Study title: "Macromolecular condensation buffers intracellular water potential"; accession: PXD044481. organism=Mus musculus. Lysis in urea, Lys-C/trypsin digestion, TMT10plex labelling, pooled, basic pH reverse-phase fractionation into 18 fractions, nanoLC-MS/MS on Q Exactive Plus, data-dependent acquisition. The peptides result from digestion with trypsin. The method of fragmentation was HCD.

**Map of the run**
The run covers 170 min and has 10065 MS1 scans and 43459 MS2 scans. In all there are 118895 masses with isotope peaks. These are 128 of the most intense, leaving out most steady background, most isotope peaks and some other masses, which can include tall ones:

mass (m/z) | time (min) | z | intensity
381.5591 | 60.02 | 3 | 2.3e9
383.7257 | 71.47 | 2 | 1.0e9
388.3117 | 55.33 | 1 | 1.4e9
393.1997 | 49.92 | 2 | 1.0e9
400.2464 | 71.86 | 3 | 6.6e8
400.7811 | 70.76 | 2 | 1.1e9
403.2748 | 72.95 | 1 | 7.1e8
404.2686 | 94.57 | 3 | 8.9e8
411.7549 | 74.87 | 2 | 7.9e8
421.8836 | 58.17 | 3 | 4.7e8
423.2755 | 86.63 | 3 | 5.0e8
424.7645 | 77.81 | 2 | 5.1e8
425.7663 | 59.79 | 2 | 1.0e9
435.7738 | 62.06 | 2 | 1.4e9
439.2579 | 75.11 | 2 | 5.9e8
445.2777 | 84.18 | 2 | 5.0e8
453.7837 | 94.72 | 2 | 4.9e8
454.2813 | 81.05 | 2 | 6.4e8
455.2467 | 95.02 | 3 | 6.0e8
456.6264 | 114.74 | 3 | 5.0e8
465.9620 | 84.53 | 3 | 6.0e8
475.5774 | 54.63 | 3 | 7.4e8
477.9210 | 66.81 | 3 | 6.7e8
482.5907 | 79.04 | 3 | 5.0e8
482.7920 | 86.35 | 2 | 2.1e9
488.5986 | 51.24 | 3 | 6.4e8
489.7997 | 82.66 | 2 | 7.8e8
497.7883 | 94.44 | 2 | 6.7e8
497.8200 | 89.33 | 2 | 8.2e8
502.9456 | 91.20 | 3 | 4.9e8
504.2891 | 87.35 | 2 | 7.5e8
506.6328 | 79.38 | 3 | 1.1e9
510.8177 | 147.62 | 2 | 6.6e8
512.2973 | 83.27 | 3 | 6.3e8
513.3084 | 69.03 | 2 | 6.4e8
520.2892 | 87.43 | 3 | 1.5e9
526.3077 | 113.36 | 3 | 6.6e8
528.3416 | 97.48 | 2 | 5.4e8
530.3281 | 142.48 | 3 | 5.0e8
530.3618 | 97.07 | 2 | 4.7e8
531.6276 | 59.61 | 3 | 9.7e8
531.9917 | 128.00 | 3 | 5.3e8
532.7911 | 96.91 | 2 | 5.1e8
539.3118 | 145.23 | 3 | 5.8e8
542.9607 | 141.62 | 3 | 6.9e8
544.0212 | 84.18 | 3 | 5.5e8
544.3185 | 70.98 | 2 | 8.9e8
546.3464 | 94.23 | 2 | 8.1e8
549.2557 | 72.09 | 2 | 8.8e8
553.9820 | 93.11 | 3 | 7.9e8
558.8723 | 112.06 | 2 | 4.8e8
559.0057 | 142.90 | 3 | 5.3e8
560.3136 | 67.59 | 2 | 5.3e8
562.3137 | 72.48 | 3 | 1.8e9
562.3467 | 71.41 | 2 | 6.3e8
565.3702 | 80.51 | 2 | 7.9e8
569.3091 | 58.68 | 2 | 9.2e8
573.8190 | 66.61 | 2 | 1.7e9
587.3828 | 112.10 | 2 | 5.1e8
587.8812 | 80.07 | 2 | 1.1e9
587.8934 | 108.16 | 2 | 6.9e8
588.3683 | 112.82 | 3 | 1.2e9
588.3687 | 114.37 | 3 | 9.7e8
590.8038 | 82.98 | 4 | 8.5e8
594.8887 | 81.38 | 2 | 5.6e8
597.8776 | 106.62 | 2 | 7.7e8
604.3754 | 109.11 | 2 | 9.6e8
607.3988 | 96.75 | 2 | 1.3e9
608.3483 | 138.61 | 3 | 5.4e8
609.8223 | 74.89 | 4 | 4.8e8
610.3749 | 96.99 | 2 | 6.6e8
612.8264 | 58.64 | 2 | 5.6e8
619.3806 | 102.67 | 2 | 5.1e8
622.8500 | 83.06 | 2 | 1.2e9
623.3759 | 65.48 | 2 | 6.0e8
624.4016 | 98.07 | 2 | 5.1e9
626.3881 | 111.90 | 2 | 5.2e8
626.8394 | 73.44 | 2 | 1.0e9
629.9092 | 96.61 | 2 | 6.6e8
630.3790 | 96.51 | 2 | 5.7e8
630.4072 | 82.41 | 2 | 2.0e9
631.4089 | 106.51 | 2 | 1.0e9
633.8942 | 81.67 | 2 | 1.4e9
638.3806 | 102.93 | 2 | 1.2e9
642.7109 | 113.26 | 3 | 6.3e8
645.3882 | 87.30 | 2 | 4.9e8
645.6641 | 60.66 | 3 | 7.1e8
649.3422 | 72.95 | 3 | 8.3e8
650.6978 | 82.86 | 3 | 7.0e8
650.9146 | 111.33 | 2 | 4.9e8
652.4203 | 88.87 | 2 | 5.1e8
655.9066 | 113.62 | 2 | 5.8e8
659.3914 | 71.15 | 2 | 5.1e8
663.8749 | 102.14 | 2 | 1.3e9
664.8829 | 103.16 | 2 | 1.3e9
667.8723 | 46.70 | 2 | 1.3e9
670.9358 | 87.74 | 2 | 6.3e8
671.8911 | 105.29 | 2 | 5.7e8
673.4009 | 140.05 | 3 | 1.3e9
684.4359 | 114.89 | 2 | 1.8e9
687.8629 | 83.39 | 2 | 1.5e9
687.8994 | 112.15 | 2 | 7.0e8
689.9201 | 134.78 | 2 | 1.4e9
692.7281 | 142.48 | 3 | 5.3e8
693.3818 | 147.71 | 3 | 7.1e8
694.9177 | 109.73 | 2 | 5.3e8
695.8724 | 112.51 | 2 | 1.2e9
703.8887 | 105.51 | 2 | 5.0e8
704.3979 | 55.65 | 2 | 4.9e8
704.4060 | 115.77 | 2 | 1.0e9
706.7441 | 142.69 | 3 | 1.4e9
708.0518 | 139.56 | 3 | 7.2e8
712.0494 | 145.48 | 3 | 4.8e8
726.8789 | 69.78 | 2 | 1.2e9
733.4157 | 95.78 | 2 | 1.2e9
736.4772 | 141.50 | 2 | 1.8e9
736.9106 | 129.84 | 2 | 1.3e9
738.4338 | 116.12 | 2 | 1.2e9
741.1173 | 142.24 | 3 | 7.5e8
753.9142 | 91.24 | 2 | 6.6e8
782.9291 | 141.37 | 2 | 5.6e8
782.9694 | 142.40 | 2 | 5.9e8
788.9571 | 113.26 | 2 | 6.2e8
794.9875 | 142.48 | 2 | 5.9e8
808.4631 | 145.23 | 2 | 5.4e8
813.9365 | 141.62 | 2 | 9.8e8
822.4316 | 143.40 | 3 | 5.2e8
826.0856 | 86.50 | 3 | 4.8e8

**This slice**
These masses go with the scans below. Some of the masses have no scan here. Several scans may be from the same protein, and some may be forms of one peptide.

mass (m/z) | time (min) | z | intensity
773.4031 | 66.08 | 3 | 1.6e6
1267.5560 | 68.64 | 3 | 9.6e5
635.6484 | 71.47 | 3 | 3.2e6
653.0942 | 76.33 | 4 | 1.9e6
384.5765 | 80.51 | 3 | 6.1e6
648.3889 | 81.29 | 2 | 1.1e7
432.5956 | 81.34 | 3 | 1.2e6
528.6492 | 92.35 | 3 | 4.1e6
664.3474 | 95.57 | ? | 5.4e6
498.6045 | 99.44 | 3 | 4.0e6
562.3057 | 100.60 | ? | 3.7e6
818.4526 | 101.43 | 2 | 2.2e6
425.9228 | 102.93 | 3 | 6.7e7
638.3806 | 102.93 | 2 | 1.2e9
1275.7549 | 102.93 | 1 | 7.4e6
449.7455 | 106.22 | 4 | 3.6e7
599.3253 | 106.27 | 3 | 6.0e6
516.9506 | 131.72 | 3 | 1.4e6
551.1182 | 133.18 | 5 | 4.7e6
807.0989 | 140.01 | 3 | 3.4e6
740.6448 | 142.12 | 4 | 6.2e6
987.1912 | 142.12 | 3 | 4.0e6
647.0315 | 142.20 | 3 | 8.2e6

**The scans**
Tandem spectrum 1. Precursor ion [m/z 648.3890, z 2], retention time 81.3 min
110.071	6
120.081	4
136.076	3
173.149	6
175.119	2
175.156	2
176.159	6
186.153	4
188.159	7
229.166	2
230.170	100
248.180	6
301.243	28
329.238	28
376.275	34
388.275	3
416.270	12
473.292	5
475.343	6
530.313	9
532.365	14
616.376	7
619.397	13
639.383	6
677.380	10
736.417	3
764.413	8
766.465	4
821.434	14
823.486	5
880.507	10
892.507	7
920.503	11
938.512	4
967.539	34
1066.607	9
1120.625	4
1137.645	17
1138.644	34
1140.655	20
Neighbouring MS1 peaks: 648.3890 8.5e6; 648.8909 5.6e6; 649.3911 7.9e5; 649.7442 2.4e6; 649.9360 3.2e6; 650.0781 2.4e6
Fragment assignments: y1 at 376.28, y2 at 475.34, y3 at 532.37, y4 at 619.40, y5 at 766.47, y6 at 823.49, y7 at 880.51, y8 at 967.54, b1 at 329.24, b2 at 416.27, b3 at 473.29, b4 at 530.31, b5 at 677.38, b6 at 764.41, b7 at 821.43, b8 at 920.50, a1 at 301.24, a2 at 388.28, a6 at 736.42, a8 at 892.51, precursor-H2O^2 at 639.38, Imm-F at 120.08, intact tag at 230.17
Call: (+229.16)-VSGGFSGVK(+229.16) - high

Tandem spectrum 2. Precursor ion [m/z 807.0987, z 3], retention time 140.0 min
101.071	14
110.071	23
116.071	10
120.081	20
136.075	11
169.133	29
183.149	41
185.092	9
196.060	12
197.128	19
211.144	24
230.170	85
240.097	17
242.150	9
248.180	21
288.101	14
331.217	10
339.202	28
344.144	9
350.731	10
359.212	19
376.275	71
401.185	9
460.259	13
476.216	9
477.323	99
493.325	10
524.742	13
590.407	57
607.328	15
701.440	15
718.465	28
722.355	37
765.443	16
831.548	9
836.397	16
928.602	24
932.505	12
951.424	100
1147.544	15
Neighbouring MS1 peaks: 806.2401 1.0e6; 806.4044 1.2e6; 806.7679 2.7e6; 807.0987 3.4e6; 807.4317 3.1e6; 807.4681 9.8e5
Fragment assignments: y1 at 376.28, y2 at 477.32, y3 at 590.41, y4 at 718.47, y5 at 831.55, y6 at 928.60, b1 at 359.21, b2 at 460.26, b3 at 607.33, b4 at 722.36, b5 at 836.40, b6 at 951.42, b8 at 1147.54, y4-NH3 at 701.44, y4-H2O^2 at 350.73, a1 at 331.22, int. PV-CO at 169.13, int. PL-CO at 183.15, int. PV at 197.13, int. PL at 211.14, int. LQ at 242.15, int. PLQ at 339.20, int. LDD at 344.14, Imm-Q at 101.07, Imm-F at 120.08, intact tag at 230.17
Call: (+229.16)-ETFDNDPVLDDPLQITK(+229.16) with an M+1 precursor - high

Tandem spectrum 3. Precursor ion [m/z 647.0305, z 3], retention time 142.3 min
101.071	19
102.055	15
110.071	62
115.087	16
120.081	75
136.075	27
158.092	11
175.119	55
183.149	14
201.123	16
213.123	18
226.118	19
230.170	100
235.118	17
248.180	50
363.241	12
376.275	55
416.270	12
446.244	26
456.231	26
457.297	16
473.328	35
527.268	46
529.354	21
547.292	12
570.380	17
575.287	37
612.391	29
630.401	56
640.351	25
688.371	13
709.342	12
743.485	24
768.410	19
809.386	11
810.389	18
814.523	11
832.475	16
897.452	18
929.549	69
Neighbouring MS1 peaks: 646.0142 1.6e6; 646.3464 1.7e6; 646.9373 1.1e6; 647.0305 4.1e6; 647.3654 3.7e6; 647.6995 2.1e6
Fragment assignments: y1 at 175.12, y4 at 456.23, y5 at 527.27, y6 at 640.35, y7 at 768.41, y8 at 897.45, b2 at 416.27, b3 at 529.35, b4 at 630.40, b5 at 743.49, b6 at 814.52, b7 at 929.55, y1-NH3 at 158.09, b4-H2O at 612.39, int. SL at 201.12, Imm-Q at 101.07, Imm-E at 102.06, Imm-H at 110.07, intact tag at 230.17
Call: (+229.16)-VSLTLADLEQLAGSHR - high

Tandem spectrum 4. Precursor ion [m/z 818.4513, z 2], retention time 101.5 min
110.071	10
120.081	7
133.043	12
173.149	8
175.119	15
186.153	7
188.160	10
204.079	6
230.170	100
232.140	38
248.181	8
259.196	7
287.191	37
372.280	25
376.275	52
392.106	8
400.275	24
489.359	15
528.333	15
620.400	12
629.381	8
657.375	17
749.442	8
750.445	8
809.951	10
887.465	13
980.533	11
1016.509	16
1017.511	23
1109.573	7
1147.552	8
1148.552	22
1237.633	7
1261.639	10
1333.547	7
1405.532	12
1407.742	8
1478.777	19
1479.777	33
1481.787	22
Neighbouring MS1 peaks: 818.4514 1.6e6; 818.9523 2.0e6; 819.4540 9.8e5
Fragment assignments: y1 at 376.28, y2 at 489.36, y3 at 620.40, y4 at 749.44, b1 at 287.19, b2 at 400.28, b3 at 528.33, b4 at 657.38, b6 at 887.47, b7 at 1016.51, b8 at 1147.55, a1 at 259.20, a2 at 372.28, a4 at 629.38, intact tag at 230.17
Call: (+229.16)-GIQETEEMLK(+229.16) - high

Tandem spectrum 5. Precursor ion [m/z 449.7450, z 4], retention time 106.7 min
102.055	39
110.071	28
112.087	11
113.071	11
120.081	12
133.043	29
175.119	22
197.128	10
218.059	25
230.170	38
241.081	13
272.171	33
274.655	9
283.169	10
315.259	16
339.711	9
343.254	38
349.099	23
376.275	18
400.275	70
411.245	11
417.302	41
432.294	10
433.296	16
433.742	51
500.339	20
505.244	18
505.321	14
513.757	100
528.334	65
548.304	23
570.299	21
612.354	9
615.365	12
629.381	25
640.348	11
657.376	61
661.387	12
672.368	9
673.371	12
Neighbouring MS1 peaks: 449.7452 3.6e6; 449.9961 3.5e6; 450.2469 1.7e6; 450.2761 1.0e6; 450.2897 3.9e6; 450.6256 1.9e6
Fragment assignments: y1 at 175.12, y2 at 272.17, y4^2 at 283.17, y5^2 at 339.71, y7^2 at 433.74, y8^2 at 513.76, y9^2 at 570.30, b1 at 343.25, b2 at 400.28, b3 at 528.33, b4 at 657.38, y3-NH3 at 411.25, y4-NH3 at 548.30, y4-NH3^2 at 274.66, y5-NH3 at 661.39, y8-NH3^2 at 505.24, b4-NH3 at 640.35, a1 at 315.26, a3 at 500.34, a4 at 629.38, int. C(+57.02)G at 218.06, int. C(+57.02)GM at 349.10, Imm-E at 102.06, Imm-H at 110.07, Imm-R-NH3 at 112.09, Imm-C(cam) at 133.04, intact tag at 230.17
Call: (+229.16)-LGQELC(+57.02)GMLHRPR - high

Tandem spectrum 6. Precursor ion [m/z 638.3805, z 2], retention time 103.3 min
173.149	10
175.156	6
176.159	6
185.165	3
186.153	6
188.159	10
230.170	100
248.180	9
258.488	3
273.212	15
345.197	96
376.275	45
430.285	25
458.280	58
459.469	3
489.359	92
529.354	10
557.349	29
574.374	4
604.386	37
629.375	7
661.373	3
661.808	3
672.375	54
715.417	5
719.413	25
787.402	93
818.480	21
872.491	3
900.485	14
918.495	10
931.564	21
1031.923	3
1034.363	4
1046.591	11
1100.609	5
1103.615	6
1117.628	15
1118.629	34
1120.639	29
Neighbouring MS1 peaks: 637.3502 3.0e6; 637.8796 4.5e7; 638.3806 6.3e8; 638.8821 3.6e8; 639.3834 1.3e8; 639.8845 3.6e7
Fragment assignments: y1 at 376.28, y2 at 489.36, y3 at 604.39, y4 at 719.41, y5 at 818.48, y6 at 931.56, b1 at 345.20, b2 at 458.28, b3 at 557.35, b4 at 672.38, b5 at 787.40, b6 at 900.49, a2 at 430.29, a3 at 529.35, a6 at 872.49, precursor-H2O^2 at 629.38, intact tag at 230.17
Call: (+229.16)-DLVDDLK(+229.16) - high

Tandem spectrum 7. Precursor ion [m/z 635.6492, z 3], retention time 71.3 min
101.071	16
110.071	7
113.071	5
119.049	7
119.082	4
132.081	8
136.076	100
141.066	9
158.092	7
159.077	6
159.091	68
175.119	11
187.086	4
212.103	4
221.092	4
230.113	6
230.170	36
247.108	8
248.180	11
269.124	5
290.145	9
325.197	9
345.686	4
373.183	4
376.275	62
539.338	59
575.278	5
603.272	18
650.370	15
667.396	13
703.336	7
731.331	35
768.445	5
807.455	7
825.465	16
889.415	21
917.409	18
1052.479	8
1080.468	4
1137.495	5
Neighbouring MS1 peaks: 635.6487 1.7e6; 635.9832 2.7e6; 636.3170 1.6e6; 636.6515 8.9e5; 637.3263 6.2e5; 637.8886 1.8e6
Fragment assignments: y1 at 376.28, y2 at 539.34, y3 at 667.40, y4 at 768.45, y5 at 825.47, b3 at 373.18, b5 at 603.27, b6 at 731.33, b7 at 917.41, b8 at 1080.47, b9 at 1137.50, y3-NH3 at 650.37, y5-H2O at 807.46, a5 at 575.28, a6 at 703.34, a7 at 889.42, a8 at 1052.48, int. GT-H2O at 141.07, int. GT at 159.08, int. TQ-H2O at 212.10, int. YG at 221.09, int. TQ at 230.11, Imm-Q at 101.07, Imm-Y at 136.08, Imm-W at 159.09, intact tag at 230.17
Call: TDRTEQWYGTQYK(+229.16) - high

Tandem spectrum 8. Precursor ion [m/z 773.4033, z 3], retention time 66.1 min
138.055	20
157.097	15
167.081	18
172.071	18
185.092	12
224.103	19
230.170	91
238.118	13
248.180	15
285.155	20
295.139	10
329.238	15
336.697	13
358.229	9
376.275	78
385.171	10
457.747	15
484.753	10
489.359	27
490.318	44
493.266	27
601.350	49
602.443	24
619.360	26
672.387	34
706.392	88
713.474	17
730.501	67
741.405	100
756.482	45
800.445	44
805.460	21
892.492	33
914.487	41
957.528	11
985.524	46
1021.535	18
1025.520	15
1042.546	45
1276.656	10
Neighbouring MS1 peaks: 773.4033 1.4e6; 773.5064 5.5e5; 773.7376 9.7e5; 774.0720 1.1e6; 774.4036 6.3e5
Fragment assignments: y1 at 376.28, y2 at 490.32, y3 at 619.36, y4 at 706.39, y5 at 805.46, y6 at 892.49, y7 at 1021.54, y10 at 1276.66, b1 at 329.24, b4 at 601.35, b5 at 672.39, b6 at 800.45, b7 at 914.49, b8 at 985.52, b9 at 1042.55, b9-NH3 at 1025.52, a8 at 957.53, int. PS-CO at 157.10, int. PS-H2O at 167.08, int. PS at 185.09, int. PSAE at 385.17, intact tag at 230.17
Call: (+229.16)-VGTNAQNAGPSAESVSENK(+229.16) - high

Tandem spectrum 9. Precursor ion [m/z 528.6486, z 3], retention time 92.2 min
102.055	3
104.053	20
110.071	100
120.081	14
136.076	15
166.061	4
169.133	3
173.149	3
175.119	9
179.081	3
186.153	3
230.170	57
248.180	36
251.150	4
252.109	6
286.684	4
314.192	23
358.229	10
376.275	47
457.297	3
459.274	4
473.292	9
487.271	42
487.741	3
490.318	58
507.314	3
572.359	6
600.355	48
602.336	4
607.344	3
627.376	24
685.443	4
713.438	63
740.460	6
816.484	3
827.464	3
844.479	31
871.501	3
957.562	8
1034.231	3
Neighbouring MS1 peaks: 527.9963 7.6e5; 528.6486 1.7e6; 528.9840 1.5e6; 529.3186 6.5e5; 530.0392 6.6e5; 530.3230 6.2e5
Fragment assignments: y1 at 376.28, y2 at 490.32, y3 at 627.38, y3^2 at 314.19, y4 at 740.46, y5 at 871.50, b1 at 358.23, b2 at 487.27, b3 at 600.36, b4 at 713.44, b5 at 844.48, b6 at 957.56, y2-NH3 at 473.29, a2 at 459.27, a3 at 572.36, a4 at 685.44, a5 at 816.48, int. LH at 251.15, int. HN at 252.11, Imm-E at 102.06, Imm-M at 104.05, Imm-H at 110.07, intact tag at 230.17
Call: (+229.16)-QEILMLHNK(+229.16) - high

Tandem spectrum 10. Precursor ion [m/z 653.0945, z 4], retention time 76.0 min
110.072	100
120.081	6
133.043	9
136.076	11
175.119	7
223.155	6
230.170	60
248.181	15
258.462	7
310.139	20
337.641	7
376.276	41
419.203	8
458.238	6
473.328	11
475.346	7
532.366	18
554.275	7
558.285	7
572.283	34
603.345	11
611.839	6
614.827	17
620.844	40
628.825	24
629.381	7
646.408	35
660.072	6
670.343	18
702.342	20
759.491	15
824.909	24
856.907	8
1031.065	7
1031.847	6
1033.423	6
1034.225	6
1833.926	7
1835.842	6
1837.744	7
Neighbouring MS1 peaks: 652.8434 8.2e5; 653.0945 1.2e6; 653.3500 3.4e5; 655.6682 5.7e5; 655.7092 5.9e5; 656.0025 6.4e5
Fragment assignments: y1 at 376.28, y2 at 475.35, y3 at 532.37, y4 at 646.41, y5 at 759.49, y9^2 at 603.35, b8^2 at 572.28, b9^2 at 628.83, b10^2 at 702.34, b13^2 at 856.91, y4-NH3 at 629.38, int. PPD at 310.14, Imm-H at 110.07, intact tag at 230.17
Call: (+229.16)-AANREENEIM(+15.99)PPDHLNGVK(+229.16) with an M+1 precursor - high

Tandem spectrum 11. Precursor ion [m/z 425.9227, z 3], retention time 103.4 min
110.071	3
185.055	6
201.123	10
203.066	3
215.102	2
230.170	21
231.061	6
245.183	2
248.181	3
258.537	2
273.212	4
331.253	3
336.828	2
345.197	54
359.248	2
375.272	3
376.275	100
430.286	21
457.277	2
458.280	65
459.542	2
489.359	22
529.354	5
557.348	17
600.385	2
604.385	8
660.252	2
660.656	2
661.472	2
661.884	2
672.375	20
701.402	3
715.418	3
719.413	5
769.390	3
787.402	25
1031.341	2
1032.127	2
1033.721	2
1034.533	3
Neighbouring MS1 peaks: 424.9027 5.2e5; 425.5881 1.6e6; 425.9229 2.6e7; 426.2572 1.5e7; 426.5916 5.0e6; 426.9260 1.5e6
The same neutral mass as scan 6, in a different charge state and at about the same time. Shared peaks include that scan's b2, b3, b4, b5, y1, y2, y3 and y4.
Fragment assignments: y1 at 376.28, y2 at 489.36, y2^2 at 245.18, y3 at 604.39, y4 at 719.41, b1 at 345.20, b2 at 458.28, b3 at 557.35, b4 at 672.38, b5 at 787.40, y1-NH3 at 359.25, y4-H2O at 701.40, y6-H2O^2 at 457.28, b5-H2O at 769.39, a2 at 430.29, a3 at 529.35, int. DD-CO at 203.07, int. VD at 215.10, int. DD at 231.06, intact tag at 230.17
Call: (+229.16)-DLVDDLK(+229.16) - high

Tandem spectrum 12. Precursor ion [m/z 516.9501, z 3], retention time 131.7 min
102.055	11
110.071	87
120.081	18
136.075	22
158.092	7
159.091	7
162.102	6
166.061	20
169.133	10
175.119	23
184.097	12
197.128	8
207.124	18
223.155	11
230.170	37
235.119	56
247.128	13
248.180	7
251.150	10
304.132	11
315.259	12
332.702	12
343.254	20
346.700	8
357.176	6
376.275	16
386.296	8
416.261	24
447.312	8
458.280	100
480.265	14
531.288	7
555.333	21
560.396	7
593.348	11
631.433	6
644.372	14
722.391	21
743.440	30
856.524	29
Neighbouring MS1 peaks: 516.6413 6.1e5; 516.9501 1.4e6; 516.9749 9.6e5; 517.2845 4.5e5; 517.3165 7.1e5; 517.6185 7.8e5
Fragment assignments: no assignments
Call: unassigned

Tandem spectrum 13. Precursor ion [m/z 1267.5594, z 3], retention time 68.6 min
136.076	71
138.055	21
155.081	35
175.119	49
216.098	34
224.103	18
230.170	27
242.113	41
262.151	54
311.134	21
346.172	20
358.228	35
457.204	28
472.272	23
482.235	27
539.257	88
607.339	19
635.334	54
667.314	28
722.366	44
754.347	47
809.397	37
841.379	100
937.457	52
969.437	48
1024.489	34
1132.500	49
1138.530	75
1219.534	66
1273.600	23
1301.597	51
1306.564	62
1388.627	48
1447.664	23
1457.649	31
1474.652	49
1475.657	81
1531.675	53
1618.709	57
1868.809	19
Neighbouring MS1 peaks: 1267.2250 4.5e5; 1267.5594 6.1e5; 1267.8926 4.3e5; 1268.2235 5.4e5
Fragment assignments: y1 at 175.12, y2 at 262.15, y4 at 482.24, y5 at 539.26, y6 at 667.31, y7 at 754.35, y8 at 841.38, y9 at 969.44, y10 at 1132.50, y11 at 1219.53, y12 at 1306.56, y14 at 1474.65, y15 at 1531.68, y16 at 1618.71, y18 at 1868.81, b1 at 358.23, b3 at 472.27, b4 at 635.33, b5 at 722.37, b6 at 809.40, b7 at 937.46, b8 at 1024.49, b9 at 1138.53, b10 at 1301.60, b11 at 1388.63, b12 at 1475.66, b12-H2O at 1457.65, a4 at 607.34, a10 at 1273.60, a12 at 1447.66, int. PG at 155.08, int. SQ at 216.10, int. SPG-H2O at 224.10, int. SPG at 242.11, int. PGSSQ at 457.20, Imm-Y at 136.08, intact tag at 230.17
Call: (+229.16)-QGGYSSQSNYSSPGSSQSYSGPASSYQSSQGGYSR with an M+1 precursor - high

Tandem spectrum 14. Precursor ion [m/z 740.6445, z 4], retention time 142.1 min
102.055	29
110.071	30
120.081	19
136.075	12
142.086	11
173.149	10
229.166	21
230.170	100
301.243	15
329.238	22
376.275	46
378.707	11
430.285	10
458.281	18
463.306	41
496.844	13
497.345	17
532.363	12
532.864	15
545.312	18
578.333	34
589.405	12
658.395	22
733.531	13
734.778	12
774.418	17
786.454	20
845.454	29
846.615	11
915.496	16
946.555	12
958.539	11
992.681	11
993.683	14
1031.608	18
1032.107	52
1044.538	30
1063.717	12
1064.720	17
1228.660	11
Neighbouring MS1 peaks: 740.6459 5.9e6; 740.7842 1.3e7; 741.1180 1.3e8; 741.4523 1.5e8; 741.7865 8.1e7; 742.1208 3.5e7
Fragment assignments: y1 at 376.28, y2 at 463.31, y3 at 578.33, b2 at 430.29, b5 at 774.42, b6 at 845.45, b7 at 958.54, Imm-E at 102.06, Imm-H at 110.07, Imm-F at 120.08, intact tag at 230.17
Call: (+229.16)-TVNTEALMTVFHPQNLENLDSK(+229.16) - fairly high
Probable second peptide in the scan: (+229.16)-VESLQEEIAFLK(+229.16)K(+229.16), charge 3, m/z 741.12; its peaks: b2 at 458.28, b3 at 545.31, b4 at 658.40, y2 at 733.53, b5 at 786.45, y3 at 846.62, b6 at 915.50, y4 at 993.68, b7 at 1044.54, y5 at 1064.72, b9 at 1228.66

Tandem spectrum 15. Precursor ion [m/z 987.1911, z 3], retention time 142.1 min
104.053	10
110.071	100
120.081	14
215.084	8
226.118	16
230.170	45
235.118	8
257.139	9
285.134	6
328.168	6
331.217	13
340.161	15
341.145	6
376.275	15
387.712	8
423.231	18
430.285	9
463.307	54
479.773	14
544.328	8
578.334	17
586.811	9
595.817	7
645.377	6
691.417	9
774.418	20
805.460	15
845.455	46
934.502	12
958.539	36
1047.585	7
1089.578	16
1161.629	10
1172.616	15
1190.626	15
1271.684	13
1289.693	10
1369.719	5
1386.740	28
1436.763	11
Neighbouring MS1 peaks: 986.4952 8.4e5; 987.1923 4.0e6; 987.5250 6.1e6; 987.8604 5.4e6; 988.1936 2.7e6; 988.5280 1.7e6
The same neutral mass as scan 14, at another charge and at about the same time. The peaks in common include scan 14's b2, b5, b6, b7, y1, y2 and y3.
Fragment assignments: y1 at 376.28, y2 at 463.31, y3 at 578.33, y4 at 691.42, y5 at 805.46, y6 at 934.50, y7 at 1047.59, y8 at 1161.63, y10 at 1386.74, b1 at 331.22, b2 at 430.29, b3 at 544.33, b4 at 645.38, b5 at 774.42, b6 at 845.46, b7 at 958.54, b8 at 1089.58, b9 at 1190.63, b10 at 1289.69, b11 at 1436.76, y10-NH3 at 1369.72, b9-H2O at 1172.62, b10-H2O at 1271.68, int. PQ at 226.12, int. HP at 235.12, int. FH-CO at 257.14, int. FH at 285.13, int. PQN at 340.16, Imm-M at 104.05, Imm-H at 110.07, Imm-F at 120.08, intact tag at 230.17
Call: (+229.16)-TVNTEALMTVFHPQNLENLDSK(+229.16) - high

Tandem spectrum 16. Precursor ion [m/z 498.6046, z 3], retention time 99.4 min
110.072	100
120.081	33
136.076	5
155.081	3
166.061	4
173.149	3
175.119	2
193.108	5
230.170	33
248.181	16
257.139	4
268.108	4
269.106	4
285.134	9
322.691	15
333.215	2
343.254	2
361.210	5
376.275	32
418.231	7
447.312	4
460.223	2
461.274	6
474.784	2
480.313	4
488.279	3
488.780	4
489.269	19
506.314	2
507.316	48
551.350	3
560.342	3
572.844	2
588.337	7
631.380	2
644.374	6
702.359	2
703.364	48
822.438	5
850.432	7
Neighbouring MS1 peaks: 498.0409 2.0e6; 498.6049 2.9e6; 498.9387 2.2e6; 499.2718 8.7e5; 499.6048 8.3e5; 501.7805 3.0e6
Fragment assignments: y1 at 376.28, y2 at 507.32, y3 at 644.37, y3^2 at 322.69, b1 at 361.21, b2 at 418.23, b3 at 489.27, b4 at 588.34, b5 at 703.36, b6 at 850.43, a1 at 333.22, a3 at 461.27, a4 at 560.34, a6 at 822.44, int. FH-CO at 257.14, int. HM at 269.11, int. FH at 285.13, Imm-H at 110.07, Imm-F at 120.08, intact tag at 230.17
Call: (+229.16)-MGAVDFHMK(+229.16) - high

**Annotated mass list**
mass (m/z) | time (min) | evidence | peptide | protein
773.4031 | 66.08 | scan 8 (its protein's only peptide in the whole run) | (+229.16)-VGTNAQNAGPSAESVSENK(+229.16) | Rc3h2 (rests on one peptide)
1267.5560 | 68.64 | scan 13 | (+229.16)-QGGYSSQSNYSSPGSSQSYSGPASSYQSSQGGYSR with an M+1 precursor | Ilf3
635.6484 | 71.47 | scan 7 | TDRTEQWYGTQYK(+229.16) | Ide
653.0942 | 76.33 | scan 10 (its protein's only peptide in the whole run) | (+229.16)-AANREENEIM(+15.99)PPDHLNGVK(+229.16) with an M+1 precursor | Sdf4 (rests on one peptide)
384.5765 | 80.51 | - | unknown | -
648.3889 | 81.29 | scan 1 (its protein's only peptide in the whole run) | (+229.16)-VSGGFSGVK(+229.16) | Man1a2 (rests on one peptide)
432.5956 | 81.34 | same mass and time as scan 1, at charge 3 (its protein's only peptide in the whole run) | (+229.16)-VSGGFSGVK(+229.16) | Man1a2 (rests on one peptide)
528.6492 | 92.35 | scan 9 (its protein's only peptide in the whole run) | (+229.16)-QEILMLHNK(+229.16) | Crispld2 (rests on one peptide)
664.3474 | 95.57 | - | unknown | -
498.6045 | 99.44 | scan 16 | (+229.16)-MGAVDFHMK(+229.16) | Nol8
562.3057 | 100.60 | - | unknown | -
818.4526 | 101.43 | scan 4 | (+229.16)-GIQETEEMLK(+229.16) | Mul1
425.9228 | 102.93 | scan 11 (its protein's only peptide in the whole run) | (+229.16)-DLVDDLK(+229.16) | Anxa5 (rests on one peptide)
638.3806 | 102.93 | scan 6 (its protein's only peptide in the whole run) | (+229.16)-DLVDDLK(+229.16) | Anxa5 (rests on one peptide)
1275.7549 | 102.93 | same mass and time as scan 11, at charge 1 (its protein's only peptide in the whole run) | (+229.16)-DLVDDLK(+229.16) | Anxa5 (rests on one peptide)
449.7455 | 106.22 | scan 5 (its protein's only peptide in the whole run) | (+229.16)-LGQELC(+57.02)GMLHRPR | Flii (rests on one peptide)
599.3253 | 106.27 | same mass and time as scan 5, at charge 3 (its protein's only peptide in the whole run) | (+229.16)-LGQELC(+57.02)GMLHRPR | Flii (rests on one peptide)
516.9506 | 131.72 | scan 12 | unknown | -
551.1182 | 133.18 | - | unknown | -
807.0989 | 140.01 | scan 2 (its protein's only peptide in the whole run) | (+229.16)-ETFDNDPVLDDPLQITK(+229.16) with an M+1 precursor | Tbc1d8b (rests on one peptide)
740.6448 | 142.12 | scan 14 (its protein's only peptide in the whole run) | (+229.16)-TVNTEALMTVFHPQNLENLDSK(+229.16) | Tbc1d8b (rests on one peptide)
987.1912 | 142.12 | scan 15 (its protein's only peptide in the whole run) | (+229.16)-TVNTEALMTVFHPQNLENLDSK(+229.16) | Tbc1d8b (rests on one peptide)
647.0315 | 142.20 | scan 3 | (+229.16)-VSLTLADLEQLAGSHR | Nol8

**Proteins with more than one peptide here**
- Scans 2, 14 and 15: 2 peptides of TBC1 domain family member 8B (Tbc1d8b, A3KGB4). These scans cover residues 259-275 and 428-449 of its 1114 residues.
- Scans 3 and 16: 2 peptides of Nucleolar protein 8 (Nol8, Q3UHX0). These scans cover residues 120-128 and 461-476 of its 1147 residues.